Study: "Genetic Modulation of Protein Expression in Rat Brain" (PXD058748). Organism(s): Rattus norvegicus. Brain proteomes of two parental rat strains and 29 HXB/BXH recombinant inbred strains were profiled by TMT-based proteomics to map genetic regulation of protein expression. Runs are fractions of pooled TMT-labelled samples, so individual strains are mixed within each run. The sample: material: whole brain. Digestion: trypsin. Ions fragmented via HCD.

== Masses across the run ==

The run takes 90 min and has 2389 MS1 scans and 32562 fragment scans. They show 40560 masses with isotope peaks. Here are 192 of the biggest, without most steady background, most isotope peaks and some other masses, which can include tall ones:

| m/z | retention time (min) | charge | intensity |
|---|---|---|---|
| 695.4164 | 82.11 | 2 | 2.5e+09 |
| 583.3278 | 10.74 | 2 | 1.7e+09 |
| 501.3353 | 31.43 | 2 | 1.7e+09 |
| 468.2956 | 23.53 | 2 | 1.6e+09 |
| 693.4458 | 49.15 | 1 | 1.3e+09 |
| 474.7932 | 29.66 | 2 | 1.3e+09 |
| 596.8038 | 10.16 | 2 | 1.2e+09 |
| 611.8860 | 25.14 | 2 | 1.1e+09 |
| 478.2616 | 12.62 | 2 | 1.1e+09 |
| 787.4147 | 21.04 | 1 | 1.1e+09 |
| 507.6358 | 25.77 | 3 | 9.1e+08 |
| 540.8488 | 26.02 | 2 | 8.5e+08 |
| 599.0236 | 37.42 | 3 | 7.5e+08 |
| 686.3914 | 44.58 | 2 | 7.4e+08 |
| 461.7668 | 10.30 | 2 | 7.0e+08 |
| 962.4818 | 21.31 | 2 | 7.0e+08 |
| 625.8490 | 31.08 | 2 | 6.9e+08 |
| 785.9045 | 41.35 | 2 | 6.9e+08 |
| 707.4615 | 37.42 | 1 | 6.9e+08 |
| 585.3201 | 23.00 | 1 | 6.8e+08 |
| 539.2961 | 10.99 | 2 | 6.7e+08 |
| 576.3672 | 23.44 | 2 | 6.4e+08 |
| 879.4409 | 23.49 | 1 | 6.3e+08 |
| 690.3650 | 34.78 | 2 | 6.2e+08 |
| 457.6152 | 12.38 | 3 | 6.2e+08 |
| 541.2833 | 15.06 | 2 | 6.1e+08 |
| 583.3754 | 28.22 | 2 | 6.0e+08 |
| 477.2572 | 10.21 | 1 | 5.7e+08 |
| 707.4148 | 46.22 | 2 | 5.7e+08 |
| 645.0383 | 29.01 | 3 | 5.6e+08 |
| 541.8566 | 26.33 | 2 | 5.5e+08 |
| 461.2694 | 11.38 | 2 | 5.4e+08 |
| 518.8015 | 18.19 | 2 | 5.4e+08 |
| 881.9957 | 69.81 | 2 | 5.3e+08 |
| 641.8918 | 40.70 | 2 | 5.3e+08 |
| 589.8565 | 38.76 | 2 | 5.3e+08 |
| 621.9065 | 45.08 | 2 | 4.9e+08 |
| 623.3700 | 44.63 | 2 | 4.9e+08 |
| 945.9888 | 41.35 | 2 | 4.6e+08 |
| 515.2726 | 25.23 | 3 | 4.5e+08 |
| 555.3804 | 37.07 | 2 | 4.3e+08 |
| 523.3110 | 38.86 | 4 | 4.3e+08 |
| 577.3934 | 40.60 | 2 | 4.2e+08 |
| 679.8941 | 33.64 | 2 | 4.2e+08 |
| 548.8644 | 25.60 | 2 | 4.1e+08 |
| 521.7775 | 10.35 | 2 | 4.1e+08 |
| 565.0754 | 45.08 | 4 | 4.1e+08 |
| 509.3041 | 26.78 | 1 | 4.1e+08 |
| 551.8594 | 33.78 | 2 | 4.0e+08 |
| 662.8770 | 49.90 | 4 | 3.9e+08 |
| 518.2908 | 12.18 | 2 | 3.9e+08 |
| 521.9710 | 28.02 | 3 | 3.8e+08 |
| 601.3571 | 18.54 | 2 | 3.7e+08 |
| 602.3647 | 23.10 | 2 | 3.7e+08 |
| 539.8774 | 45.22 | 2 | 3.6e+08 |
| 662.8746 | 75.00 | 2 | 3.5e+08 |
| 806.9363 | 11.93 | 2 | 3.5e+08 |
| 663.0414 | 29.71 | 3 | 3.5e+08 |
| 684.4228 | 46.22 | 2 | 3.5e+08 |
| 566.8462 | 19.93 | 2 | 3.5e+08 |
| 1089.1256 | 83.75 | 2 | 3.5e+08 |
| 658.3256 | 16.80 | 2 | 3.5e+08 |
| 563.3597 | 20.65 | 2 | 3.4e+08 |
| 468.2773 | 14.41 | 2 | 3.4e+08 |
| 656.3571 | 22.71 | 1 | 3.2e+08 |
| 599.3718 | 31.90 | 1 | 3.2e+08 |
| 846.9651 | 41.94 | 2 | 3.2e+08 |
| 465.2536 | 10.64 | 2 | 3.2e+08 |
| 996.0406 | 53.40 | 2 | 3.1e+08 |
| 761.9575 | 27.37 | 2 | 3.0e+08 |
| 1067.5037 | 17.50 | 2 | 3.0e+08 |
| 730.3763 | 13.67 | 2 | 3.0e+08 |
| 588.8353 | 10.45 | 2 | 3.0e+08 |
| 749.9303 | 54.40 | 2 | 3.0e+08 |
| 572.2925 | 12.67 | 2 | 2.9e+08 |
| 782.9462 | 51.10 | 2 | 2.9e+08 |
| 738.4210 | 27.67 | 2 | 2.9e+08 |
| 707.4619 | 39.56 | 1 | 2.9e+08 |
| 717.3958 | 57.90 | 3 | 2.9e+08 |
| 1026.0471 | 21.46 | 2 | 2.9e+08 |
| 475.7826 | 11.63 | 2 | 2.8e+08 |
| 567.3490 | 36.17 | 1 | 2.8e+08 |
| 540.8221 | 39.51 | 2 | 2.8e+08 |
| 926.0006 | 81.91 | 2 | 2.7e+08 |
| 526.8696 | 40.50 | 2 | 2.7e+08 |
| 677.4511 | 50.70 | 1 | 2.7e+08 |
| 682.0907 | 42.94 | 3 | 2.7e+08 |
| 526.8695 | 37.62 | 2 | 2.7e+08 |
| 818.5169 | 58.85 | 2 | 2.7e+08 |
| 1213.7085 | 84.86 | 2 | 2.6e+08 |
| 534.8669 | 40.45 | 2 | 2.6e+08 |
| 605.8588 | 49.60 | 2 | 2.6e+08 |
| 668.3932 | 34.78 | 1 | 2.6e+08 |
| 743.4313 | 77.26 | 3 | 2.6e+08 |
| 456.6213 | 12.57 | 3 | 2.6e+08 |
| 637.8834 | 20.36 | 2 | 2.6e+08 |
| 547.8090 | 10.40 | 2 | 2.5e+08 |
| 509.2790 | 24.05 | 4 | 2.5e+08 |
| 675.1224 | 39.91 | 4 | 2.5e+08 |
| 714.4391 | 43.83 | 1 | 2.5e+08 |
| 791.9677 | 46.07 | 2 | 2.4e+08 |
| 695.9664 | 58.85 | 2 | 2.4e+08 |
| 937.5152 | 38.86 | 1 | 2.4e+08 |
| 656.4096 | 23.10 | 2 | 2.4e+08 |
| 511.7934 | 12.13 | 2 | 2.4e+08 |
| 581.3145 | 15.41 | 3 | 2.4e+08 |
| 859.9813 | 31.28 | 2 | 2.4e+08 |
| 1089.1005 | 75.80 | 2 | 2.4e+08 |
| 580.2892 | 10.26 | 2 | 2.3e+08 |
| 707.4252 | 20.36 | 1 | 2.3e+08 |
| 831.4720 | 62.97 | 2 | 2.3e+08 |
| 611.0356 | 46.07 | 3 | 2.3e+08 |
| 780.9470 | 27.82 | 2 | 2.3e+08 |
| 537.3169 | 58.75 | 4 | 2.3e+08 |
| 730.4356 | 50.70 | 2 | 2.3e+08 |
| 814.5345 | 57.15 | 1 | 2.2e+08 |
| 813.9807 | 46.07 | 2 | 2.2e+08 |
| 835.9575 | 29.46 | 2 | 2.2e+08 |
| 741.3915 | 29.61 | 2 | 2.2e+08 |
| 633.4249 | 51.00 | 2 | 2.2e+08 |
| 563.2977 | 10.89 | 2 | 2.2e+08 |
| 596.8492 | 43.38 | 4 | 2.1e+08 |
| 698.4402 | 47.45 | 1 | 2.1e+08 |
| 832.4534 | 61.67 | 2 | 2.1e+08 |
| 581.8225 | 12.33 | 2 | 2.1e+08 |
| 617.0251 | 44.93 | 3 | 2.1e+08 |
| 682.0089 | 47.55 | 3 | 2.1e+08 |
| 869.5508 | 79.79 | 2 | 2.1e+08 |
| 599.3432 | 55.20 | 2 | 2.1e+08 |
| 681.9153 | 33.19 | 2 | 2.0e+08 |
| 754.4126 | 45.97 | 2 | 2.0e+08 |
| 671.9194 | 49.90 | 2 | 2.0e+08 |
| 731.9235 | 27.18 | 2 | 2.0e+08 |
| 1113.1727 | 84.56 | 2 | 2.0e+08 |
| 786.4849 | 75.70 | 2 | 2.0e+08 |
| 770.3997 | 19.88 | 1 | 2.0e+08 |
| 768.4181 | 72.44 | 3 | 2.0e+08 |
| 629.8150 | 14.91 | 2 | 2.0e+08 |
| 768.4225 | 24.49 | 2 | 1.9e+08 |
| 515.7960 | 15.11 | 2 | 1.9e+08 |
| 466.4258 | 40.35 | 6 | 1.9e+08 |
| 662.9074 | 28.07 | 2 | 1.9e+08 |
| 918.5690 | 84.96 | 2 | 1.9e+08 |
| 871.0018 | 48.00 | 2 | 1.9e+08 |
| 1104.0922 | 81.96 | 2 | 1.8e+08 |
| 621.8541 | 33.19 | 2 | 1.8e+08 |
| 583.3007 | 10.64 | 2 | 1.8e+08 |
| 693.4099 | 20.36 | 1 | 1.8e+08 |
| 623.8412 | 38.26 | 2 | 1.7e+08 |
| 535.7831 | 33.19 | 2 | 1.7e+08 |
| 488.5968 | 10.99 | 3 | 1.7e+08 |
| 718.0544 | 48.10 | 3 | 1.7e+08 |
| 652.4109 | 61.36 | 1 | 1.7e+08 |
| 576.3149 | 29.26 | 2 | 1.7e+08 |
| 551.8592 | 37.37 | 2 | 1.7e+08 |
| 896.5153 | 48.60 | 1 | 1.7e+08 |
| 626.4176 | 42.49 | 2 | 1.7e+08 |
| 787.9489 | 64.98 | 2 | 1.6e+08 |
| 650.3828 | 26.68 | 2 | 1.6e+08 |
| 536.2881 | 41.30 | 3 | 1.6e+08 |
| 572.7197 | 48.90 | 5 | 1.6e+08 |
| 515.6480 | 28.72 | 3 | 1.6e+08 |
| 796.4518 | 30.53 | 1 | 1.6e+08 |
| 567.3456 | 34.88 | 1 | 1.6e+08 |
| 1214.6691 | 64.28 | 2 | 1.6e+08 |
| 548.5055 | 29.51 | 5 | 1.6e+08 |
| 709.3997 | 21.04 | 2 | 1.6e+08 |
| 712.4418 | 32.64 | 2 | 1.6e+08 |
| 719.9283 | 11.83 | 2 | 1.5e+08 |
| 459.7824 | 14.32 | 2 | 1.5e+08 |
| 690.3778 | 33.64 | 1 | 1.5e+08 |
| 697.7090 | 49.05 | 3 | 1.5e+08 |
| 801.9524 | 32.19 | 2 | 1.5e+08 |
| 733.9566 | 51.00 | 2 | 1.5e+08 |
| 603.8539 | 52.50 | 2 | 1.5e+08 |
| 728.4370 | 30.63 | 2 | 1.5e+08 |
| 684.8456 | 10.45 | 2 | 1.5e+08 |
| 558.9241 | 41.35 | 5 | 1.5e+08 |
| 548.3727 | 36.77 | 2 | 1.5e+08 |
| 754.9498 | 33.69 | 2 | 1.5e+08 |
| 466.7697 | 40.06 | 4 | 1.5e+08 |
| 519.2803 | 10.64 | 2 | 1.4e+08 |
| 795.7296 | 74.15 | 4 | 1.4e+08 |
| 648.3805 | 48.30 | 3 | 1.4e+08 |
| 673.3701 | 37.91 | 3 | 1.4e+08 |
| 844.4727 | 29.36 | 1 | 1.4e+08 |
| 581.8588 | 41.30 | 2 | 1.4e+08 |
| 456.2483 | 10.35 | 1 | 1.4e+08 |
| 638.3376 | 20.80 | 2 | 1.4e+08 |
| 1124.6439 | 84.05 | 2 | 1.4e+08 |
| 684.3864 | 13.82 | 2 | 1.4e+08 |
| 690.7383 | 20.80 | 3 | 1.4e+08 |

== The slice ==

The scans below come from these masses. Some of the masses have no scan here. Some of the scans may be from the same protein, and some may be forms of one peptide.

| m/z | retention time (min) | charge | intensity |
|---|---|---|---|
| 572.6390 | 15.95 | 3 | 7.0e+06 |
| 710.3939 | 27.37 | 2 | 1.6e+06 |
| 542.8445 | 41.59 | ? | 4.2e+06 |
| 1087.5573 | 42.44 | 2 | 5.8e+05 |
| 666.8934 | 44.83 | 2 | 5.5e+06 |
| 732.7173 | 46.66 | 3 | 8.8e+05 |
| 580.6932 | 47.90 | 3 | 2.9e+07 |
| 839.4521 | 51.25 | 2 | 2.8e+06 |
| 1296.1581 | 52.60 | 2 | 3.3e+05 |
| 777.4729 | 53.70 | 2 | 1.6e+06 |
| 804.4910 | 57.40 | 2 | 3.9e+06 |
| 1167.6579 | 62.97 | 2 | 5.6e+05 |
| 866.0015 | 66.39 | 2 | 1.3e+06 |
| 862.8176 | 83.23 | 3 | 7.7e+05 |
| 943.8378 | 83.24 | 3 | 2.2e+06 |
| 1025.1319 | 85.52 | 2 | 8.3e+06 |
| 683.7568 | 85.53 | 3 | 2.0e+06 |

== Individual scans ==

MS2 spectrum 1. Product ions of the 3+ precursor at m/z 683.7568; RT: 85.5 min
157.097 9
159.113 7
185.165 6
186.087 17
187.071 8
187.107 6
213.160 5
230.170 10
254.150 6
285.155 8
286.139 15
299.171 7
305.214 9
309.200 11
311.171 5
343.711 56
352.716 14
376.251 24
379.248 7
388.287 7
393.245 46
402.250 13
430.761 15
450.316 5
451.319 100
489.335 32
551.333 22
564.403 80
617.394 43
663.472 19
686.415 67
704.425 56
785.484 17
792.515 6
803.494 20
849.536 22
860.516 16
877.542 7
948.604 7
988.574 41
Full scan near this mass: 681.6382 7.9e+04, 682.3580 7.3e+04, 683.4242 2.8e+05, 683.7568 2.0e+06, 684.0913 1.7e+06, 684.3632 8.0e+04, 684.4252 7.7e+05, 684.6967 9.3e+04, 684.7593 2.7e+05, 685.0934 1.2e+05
Fragment assignments:
y1 +K(+304.21) 451.319
y2 +L 564.403
y3 +V 663.472
y4 +E 792.515
y5 +G 849.536
y6 +V 948.604
b1 +(+304.21)-A 376.251
b2 +L 489.335
b3 +Q 617.394
b4 +S 704.425
b5 +V 803.494
b6 +G 860.516
b7 +Q 988.574
b4-18 686.415
b5-18 785.484
internal VG 157.097
internal SV-28 159.113
internal IV-28 185.165
internal GQ 186.087
internal GE 187.071
internal SV 187.107
internal IV 213.160
internal VGQ 285.155
internal VGE 286.139
internal GQI 299.171
intact tag 305.214
Possible peptides:
1) (+304.21)-ALQSVGQIVGEVLK(+304.21), probability 0.99
Source protein: 26S proteasome regulatory subunit 10B (Psmc6, A6KDZ6)

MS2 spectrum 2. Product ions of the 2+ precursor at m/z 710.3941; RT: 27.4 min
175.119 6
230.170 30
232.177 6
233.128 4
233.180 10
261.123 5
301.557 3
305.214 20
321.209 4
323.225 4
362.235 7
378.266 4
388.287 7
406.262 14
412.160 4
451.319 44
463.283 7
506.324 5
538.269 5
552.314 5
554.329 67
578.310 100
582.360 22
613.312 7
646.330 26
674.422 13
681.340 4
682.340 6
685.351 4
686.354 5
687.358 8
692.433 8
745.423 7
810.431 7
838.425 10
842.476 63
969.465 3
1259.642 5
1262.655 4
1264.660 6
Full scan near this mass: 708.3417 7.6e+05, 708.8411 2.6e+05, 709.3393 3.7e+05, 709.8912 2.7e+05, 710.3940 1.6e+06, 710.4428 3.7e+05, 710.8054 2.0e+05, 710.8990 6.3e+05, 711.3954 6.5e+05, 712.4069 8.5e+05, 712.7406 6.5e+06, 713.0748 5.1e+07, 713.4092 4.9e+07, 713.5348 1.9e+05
Fragment assignments:
y1 +K(+304.21) 451.319
y2 +M 582.360
y3 +Y 745.423
y4 +P 842.476
b1 +(+304.21)-T 406.262
b2 +G 463.283
b3 +D 578.310
b5 +PY 838.425
b6 +M 969.465
a1 378.266
a5 810.431
internal PY-28 233.128
internal PY 261.123
intact tag 305.214
Possible peptides:
1) (+304.21)-TGDPYMK(+304.21), probability 0.99
Source protein: Tubulin gamma complex component 3 (Tubgcp3, A0A8I6GLP6)

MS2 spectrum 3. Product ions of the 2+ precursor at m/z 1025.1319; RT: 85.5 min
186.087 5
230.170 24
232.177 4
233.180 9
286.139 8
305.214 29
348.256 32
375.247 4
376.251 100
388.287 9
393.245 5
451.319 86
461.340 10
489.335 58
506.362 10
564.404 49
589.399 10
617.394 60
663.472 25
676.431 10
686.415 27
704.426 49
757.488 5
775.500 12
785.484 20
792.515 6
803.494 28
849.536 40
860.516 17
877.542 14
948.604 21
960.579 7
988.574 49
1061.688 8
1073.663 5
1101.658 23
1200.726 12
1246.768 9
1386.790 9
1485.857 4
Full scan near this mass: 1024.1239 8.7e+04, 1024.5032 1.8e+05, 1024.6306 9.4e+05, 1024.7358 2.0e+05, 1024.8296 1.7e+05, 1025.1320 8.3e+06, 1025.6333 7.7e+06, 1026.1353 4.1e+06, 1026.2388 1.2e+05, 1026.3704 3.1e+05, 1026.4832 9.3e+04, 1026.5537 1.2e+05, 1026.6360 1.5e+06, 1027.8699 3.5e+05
The same neutral mass as scan 1, at another charge and at about the same time. Shared peaks include scan 1's b6, b7, y1, y2, y3, y4, y5 and y6.
Fragment assignments:
y1 +K(+304.21) 451.319
y2 +L 564.404
y3 +V 663.472
y4 +E 792.515
y5 +G 849.536
y6 +V 948.604
y7 +I 1061.688
y9 +GQ 1246.768
b1 +(+304.21)-A 376.251
b2 +L 489.335
b3 +Q 617.394
b4 +S 704.426
b5 +V 803.494
b6 +G 860.516
b7 +Q 988.574
b8 +I 1101.658
b9 +V 1200.726
b11 +GE 1386.790
b12 +V 1485.857
b4-18 686.415
b5-18 785.484
a1 348.256
a2 461.340
a3 589.399
a4 676.431
a5 775.500
a7 960.579
a8 1073.663
internal GQ 186.087
internal VGE 286.139
intact tag 305.214
Possible peptides:
1) (+304.21)-ALQSVGQIVGEVLK(+304.21), probability 0.99
Source protein: 26S proteasome regulatory subunit 10B (Psmc6, A6KDZ6)

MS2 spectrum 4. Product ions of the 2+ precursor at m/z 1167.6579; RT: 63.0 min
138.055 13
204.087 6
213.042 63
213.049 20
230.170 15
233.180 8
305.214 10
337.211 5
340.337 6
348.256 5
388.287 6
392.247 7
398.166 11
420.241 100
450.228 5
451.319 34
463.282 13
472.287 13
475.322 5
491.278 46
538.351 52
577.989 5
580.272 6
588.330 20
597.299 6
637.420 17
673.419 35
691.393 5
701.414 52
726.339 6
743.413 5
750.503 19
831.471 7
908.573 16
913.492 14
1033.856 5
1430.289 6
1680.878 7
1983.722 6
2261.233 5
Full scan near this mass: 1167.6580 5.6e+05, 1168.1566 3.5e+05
Fragment assignments:
y1 +K(+304.21) 451.319
y2 +S 538.351
y3 +V 637.420
y4 +L 750.503
y6 +GT 908.573
b1 +(+304.21)-D 420.241
b2 +A 491.278
b3 +P 588.330
b4 +L 701.414
b6 +PD 913.492
b14-17 1680.878
a1 392.247
a2 463.282
a4 673.419
internal PDGQ 398.166
intact tag 305.214
Possible peptides:
1) (+304.21)-DAPLPDGQSLQGTLVSK(+304.21), probability 0.99
Source protein: Mediator of RNA polymerase II transcription subunit 1 (Med1, D3ZRN2)

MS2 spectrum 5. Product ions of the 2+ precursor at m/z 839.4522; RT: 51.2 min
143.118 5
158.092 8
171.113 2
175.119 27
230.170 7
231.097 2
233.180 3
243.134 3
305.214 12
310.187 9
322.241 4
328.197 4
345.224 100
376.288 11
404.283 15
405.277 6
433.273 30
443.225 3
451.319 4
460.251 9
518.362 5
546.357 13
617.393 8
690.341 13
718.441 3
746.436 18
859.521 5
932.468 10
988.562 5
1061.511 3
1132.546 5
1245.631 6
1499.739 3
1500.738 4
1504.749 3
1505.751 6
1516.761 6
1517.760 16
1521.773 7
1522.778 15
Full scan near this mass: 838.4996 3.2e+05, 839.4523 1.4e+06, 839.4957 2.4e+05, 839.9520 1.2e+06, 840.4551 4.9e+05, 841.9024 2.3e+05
Fragment assignments:
y1 +R 175.119
y3 +GL 345.224
y4 +D 460.251
y6 +TE 690.341
y8 +LE 932.468
y9 +E 1061.511
y10 +A 1132.546
y11 +L 1245.631
b1 +(+304.21)-Q 433.273
b2 +L 546.357
b3 +A 617.393
b4 +E 746.436
b5 +L 859.521
b6 +E 988.562
y1-17 158.092
y3-17 328.197
y4-17 443.225
a1 405.277
a2 518.362
a4 718.441
internal GL-28 143.118
internal GL 171.113
internal ET 231.097
internal EL 243.134
intact tag 305.214
Possible peptides:
1) (+304.21)-QLAELETEDGLR, probability 0.99
Source protein: Myotubularin-related protein 9 (Mtmr9, A6K6G4)

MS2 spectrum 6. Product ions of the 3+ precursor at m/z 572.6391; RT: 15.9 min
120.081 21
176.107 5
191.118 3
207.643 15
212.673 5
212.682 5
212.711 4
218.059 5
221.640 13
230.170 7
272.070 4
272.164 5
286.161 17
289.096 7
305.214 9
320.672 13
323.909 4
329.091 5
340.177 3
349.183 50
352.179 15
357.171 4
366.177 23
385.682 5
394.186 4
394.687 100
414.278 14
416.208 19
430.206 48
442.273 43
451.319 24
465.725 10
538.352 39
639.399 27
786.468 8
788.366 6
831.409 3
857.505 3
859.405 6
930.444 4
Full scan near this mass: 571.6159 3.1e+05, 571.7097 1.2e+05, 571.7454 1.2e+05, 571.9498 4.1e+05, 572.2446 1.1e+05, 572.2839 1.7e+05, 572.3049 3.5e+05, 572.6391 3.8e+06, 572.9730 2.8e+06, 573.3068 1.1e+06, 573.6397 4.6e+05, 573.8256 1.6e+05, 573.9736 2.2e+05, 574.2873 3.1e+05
Fragment assignments:
y1 +K(+304.21) 451.319
y2 +S 538.352
y3 +T 639.399
y4 +F 786.468
y5 +A 857.505
b1 +(+304.21)-H 442.273
b1^2 221.640
b2^2 +E 286.161
b3^2 +C(+57.02) 366.177
b4 +G 788.366
b4^2 394.687
b5 +A 859.405
b5^2 430.206
b6 +A 930.444
b6^2 465.725
b3-18^2 357.171
b4-18^2 385.682
a1 414.278
a5 831.409
internal C(+57.02)G 218.059
internal C(+57.02)GA 289.096
imm. F 120.081
intact tag 305.214
Possible peptides:
1) (+304.21)-HEC(+57.02)GAAFTSK(+304.21), probability 0.99
Source protein: Cullin-4B (Cul4b, A6JMK5)

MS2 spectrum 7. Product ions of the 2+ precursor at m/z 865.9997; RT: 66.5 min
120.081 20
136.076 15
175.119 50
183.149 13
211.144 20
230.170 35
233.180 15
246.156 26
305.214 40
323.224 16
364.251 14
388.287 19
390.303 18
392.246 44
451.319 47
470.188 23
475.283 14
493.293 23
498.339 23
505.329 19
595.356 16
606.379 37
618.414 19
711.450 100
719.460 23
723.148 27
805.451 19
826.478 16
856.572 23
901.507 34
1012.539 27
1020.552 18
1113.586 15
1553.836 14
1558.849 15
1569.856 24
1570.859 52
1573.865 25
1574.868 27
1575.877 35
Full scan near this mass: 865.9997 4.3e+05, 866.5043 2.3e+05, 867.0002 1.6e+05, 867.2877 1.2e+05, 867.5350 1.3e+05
Fragment assignments:
y1 +R 175.119
y4 +PLI 498.339
y6 +VN 711.450
y7 +D 826.478
y9 +GE 1012.539
b1 +(+304.21)-S 392.246
b2 +T 493.293
b3 +L 606.379
b4 +I 719.460
b7 +GED 1020.552
y5-17 595.356
b2-18 475.283
a1 364.251
intact tag 305.214
Possible peptides:
1) (+304.21)-STLIGEDVNPLIR, probability 0.99
Source protein: DNA mismatch repair protein (Msh3, A0ABK0LER1)

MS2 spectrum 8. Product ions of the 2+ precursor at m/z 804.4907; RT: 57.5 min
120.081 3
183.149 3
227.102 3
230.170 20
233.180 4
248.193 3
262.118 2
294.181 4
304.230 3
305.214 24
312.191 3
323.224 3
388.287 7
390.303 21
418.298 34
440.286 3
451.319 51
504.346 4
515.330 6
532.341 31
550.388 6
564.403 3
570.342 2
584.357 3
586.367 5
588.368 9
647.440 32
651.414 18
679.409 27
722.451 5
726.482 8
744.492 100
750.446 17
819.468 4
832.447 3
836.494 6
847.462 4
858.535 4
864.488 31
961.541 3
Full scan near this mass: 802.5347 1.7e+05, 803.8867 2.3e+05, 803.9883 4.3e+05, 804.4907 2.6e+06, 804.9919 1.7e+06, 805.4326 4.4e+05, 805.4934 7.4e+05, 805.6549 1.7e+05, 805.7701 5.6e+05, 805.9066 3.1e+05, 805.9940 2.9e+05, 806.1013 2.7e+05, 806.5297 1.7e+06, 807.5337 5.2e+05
Fragment assignments:
y1 +K(+304.21) 451.319
y2 +V 550.388
y3 +P 647.440
y4 +P 744.492
y5 +N 858.535
b1 +(+304.21)-L 418.298
b2 +N 532.341
b3 +F 679.409
b4 +A 750.446
b5 +N 864.488
b6 +P 961.541
y4-18 726.482
b5-17 847.462
a1 390.303
a2 504.346
a3 651.414
a4 722.451
a5 836.494
internal NF 262.118
internal PPV 294.181
imm. F 120.081
intact tag 305.214
Possible peptides:
1) (+304.21)-LNFANPPVK(+304.21), probability 0.99
Source protein: mitogen-activated protein kinase kinase (Map2k4, A0ABK0L269)

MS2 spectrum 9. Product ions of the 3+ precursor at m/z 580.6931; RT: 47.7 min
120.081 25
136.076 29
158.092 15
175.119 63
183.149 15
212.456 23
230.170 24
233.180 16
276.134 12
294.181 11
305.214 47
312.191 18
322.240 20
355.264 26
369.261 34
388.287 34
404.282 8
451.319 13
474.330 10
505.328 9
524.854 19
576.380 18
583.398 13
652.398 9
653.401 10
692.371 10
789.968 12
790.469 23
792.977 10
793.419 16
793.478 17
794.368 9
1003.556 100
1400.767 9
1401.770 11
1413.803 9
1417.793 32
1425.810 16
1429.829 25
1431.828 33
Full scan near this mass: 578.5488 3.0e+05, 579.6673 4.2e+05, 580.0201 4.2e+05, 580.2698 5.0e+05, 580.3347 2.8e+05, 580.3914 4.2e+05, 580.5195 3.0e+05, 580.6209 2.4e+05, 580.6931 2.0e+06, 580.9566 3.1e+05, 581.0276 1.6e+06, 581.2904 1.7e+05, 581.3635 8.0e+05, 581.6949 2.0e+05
Fragment assignments:
y1 +R 175.119
y5 692.371
y6 +T 793.419
y8 +PI 1003.556
b1^2 +(+304.21)-K(+304.21) 369.261
b3^2 +PI 474.330
b4^2 +T 524.854
y1-17 158.092
internal PIT-18 294.181
internal PIT 312.191
imm. F 120.081
intact tag 305.214
Possible peptides:
1) (+304.21)-K(+304.21)PITIFQER, probability 0.98
Source protein: Glyceraldehyde-3-phosphate dehydrogenase (Gapdh, P04797)

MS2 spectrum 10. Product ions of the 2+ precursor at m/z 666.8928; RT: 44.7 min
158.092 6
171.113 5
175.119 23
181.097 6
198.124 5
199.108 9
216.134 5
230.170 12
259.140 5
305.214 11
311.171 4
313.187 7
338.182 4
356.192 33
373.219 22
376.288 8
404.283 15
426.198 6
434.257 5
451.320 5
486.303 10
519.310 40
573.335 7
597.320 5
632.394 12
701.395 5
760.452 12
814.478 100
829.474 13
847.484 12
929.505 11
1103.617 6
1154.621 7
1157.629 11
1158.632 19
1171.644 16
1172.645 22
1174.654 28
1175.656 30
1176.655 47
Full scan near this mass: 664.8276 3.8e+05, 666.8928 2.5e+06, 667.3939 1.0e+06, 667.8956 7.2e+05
Fragment assignments:
y1 +R 175.119
y3 +PT 373.219
y4 +L 486.303
y5 +S 573.335
y6 +Q 701.395
y7 +L 814.478
y8 +D 929.505
b1 +(+304.21)-V 404.283
b2 +D 519.310
b3 +L 632.394
b4 +Q 760.452
b5 +S 847.484
y1-17 158.092
y2-17 259.140
y3-17 356.192
b5-18 829.474
a1 376.288
internal PT-28 171.113
internal PT-18 181.097
internal PT 199.108
intact tag 305.214
Possible peptides:
1) (+304.21)-VDLQSLPTR, probability 0.99
Source protein: Protein dpy-30 homolog (Dpy30, Q8K3E7)

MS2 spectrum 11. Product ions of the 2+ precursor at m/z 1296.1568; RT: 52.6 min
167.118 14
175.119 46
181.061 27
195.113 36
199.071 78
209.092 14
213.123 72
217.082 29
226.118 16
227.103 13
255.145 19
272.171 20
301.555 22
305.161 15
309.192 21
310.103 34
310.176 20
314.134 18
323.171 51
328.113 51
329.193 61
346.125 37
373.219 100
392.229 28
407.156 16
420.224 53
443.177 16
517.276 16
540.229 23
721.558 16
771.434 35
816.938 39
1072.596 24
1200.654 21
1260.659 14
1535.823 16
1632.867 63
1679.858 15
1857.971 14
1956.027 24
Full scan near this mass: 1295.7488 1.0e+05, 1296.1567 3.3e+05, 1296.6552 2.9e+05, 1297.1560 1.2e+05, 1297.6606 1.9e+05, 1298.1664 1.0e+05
Fragment assignments:
y1 +R 175.119
y2 +P 272.171
y3 +T 373.219
y7 771.434
y10 +TSI 1072.596
y11 +Q 1200.654
y14 +PTH 1535.823
y15 +P 1632.867
y15^2 816.938
y17 +PQ 1857.971
b2 +(+42.01)-SS 217.082
b3 +E 346.125
b4 +P 443.177
b5 +P 540.229
y2-17 255.145
b2-18 199.071
b3-18 328.113
internal PP-28 167.118
internal PP 195.113
internal EP-18 209.092
internal PQ 226.118
internal EP 227.103
internal SEP 314.134
internal PPQ 323.171
internal PPPQ 420.224
internal PPPPQ 517.276
Possible peptides:
1) (+42.01)-SSEPPPPPQPPTHQTSIGLLDTPR, probability 0.99
Source protein: Calcium-regulated heat stable protein 1 (Carhsp1, Q9WU49)

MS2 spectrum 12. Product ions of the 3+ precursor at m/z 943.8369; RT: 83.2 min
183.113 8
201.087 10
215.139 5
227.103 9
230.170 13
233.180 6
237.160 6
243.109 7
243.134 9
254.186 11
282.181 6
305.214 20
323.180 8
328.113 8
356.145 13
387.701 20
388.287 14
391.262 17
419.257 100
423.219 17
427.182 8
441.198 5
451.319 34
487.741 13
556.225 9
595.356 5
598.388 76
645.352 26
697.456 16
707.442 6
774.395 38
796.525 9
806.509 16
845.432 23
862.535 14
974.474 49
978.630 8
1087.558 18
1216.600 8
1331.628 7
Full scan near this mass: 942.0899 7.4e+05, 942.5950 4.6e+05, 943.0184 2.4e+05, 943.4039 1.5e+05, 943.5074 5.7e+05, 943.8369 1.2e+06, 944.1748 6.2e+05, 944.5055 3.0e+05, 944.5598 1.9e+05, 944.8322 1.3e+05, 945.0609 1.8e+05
Fragment assignments:
y1 +K(+304.21) 451.319
y2 +F 598.388
y3 +V 697.456
y4 +V 796.525
b1 +(+304.21)-N 419.257
b3 +PE 645.352
b4 +E 774.395
b5 +A 845.432
b6 +E 974.474
b7 +L 1087.558
b8 +E 1216.600
b9 +D 1331.628
y6-64 978.630
a1 391.262
internal EA 201.087
internal TL 215.139
internal PE 227.103
internal NQ 243.109
internal EL 243.134
internal PEE 356.145
internal PEEA 427.182
internal PEEAE 556.225
intact tag 305.214
Possible peptides:
1) (+304.21)-NPEEAELEDTLNQVM(+15.99)VVFK(+304.21), probability 0.99
Source protein: Cullin-1 (Cul1, A0A8I5Y0H0)

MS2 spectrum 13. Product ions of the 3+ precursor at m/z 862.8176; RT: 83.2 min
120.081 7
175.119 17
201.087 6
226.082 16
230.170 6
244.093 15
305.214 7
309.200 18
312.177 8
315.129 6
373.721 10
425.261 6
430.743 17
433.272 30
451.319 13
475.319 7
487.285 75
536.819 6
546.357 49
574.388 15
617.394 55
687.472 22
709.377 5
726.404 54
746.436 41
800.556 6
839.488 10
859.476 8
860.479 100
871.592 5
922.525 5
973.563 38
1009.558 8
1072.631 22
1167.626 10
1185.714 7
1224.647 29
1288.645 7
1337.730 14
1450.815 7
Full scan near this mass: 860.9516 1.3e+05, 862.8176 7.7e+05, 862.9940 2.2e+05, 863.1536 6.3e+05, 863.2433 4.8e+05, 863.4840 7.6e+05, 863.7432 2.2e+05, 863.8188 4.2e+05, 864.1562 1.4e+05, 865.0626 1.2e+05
Fragment assignments:
y1 +R 175.119
y2 +H 312.177
y3 +L 425.261
y6 +PGF 726.404
y7 +L 839.488
y12 1288.645
b1 +(+304.21)-Q 433.272
b2 +L 546.357
b3 +A 617.394
b4 +E 746.436
b5 +N 860.479
b6 +L 973.563
b7 +V 1072.631
b8 +I 1185.714
y6-17 709.377
y8-64 922.525
y9-64 1009.558
y11-64 1167.626
y12-64 1224.647
y13-64 1337.730
y14-64 1450.815
internal AE 201.087
internal EN-18 226.082
internal EN 244.093
internal AEN 315.129
imm. F 120.081
intact tag 305.214
Possible peptides:
1) (+304.21)-QLAENLVIIGGTSM(+15.99)LPGFLHR, probability 0.99
Source protein: Actin related protein 10 (Actr10, A0A8I6A8R4)

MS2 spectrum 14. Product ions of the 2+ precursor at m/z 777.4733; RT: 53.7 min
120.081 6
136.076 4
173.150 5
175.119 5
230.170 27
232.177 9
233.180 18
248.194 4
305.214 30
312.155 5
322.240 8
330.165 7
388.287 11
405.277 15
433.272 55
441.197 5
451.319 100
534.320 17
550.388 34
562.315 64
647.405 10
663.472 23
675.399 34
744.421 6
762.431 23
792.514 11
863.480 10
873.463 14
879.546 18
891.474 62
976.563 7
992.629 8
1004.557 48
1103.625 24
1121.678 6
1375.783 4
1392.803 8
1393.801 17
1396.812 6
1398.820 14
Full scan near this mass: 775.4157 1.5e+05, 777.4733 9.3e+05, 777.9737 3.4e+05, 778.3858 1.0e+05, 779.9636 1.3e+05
Fragment assignments:
y1 +K(+304.21) 451.319
y2 +V 550.388
y3 +L 663.472
y4 +E 792.514
y5 +S 879.546
y6 +L 992.629
y7 +E 1121.678
b1 +(+304.21)-Q 433.272
b2 +E 562.315
b3 +L 675.399
b4 +S 762.431
b5 +E 891.474
b6 +L 1004.557
b7 +V 1103.625
b4-18 744.421
b5-18 873.463
a1 405.277
a2 534.320
a3 647.405
a5 863.480
a6 976.563
internal ELS-18 312.155
internal ELS 330.165
intact tag 305.214
Possible peptides:
1) (+304.21)-QELSELVK(+304.21), probability 0.99
Source protein: Potassium channel subfamily T member 1 (Kcnt1, Q9Z258)

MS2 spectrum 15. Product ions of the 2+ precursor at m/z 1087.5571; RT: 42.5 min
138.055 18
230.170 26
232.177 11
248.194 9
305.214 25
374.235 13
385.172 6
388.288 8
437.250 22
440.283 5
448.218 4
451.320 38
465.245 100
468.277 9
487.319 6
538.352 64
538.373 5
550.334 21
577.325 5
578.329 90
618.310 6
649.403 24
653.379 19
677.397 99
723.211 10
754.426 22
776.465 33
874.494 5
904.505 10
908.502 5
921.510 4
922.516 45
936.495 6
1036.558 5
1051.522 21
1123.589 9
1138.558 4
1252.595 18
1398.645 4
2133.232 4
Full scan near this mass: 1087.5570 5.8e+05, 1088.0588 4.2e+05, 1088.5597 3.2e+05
Fragment assignments:
y1 +K(+304.21) 451.320
y2 +S 538.352
y3 +D 653.379
y4 +T 754.426
y6 +PA 922.516
y7 +N 1036.558
y8 +S 1123.589
y10 +C(+57.02)D 1398.645
b1 +(+304.21)-C(+57.02) 465.245
b2 +L 578.329
b3 +V 677.397
b4 +V 776.465
b5 +C(+57.02) 936.495
b6 +D 1051.522
b7 +S 1138.558
b8 +N 1252.595
y6-18 904.505
a1 437.250
a2 550.334
a3 649.403
a5 908.502
internal PATD 385.172
intact tag 305.214
Possible peptides:
1) (+304.21)-C(+57.02)LVVC(+57.02)DSNPATDSK(+304.21), probability 0.99
Source protein: Similar to cerebellin 4 (Cbln4, A6KKW1)

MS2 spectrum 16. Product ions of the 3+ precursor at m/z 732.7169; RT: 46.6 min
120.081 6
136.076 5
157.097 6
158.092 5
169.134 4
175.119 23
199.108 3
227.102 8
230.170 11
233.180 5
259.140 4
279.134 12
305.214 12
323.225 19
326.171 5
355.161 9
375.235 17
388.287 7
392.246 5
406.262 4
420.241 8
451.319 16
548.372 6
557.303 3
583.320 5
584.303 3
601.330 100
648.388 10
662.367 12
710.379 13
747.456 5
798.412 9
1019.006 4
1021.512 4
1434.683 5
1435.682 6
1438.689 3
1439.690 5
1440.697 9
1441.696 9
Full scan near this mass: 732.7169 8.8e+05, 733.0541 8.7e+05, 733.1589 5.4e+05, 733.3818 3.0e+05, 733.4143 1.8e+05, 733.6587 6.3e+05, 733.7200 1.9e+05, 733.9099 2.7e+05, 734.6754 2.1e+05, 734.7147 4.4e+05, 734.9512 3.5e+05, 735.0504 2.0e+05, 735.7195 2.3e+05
Fragment assignments:
y1 +R 175.119
y3 +VT 375.235
y5 +PE 601.330
b1 +(+304.21)-S 392.246
b5 710.379
b13^2 798.412
y1-17 158.092
y2-17 259.140
y5-18 583.320
y5-17 584.303
internal PE-28 199.108
internal PE 227.102
internal PEV 326.171
imm. F 120.081
intact tag 305.214
Possible peptides:
1) (+304.21)-SGFGGMSSPVIRDPEVTR, probability 0.90
Source protein: Nuclear pore complex protein Nup107 (Nup107, P52590)

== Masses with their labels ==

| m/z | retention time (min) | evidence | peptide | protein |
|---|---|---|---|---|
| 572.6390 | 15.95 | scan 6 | (+304.21)-HEC(+57.02)GAAFTSK(+304.21) | Cul4b |
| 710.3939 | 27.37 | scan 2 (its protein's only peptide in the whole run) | (+304.21)-TGDPYMK(+304.21) | Tubgcp3 (rests on one peptide) |
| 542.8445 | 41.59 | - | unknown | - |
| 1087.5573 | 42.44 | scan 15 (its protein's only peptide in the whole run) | (+304.21)-C(+57.02)LVVC(+57.02)DSNPATDSK(+304.21) | Cbln4 (rests on one peptide) |
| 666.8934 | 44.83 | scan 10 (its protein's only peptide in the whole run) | (+304.21)-VDLQSLPTR | Dpy30 (rests on one peptide) |
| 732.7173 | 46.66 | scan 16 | (+304.21)-SGFGGMSSPVIRDPEVTR | Nup107 |
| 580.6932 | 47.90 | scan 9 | (+304.21)-K(+304.21)PITIFQER | Gapdh |
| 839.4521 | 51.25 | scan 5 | (+304.21)-QLAELETEDGLR | Mtmr9 |
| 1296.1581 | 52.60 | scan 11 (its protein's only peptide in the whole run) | (+42.01)-SSEPPPPPQPPTHQTSIGLLDTPR | Carhsp1 (rests on one peptide) |
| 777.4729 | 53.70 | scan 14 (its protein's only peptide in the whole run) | (+304.21)-QELSELVK(+304.21) | Kcnt1 (rests on one peptide) |
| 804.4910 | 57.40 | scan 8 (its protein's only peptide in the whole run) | (+304.21)-LNFANPPVK(+304.21) | Map2k4 (rests on one peptide) |
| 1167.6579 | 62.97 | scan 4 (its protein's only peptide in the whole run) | (+304.21)-DAPLPDGQSLQGTLVSK(+304.21) | Med1 (rests on one peptide) |
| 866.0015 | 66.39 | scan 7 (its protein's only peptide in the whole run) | (+304.21)-STLIGEDVNPLIR | Msh3 (rests on one peptide) |
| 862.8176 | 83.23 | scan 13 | (+304.21)-QLAENLVIIGGTSM(+15.99)LPGFLHR | Actr10 |
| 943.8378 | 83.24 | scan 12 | (+304.21)-NPEEAELEDTLNQVM(+15.99)VVFK(+304.21) | Cul1 |
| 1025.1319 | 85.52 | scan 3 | (+304.21)-ALQSVGQIVGEVLK(+304.21) | Psmc6 |
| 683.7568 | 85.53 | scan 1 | (+304.21)-ALQSVGQIVGEVLK(+304.21) | Psmc6 |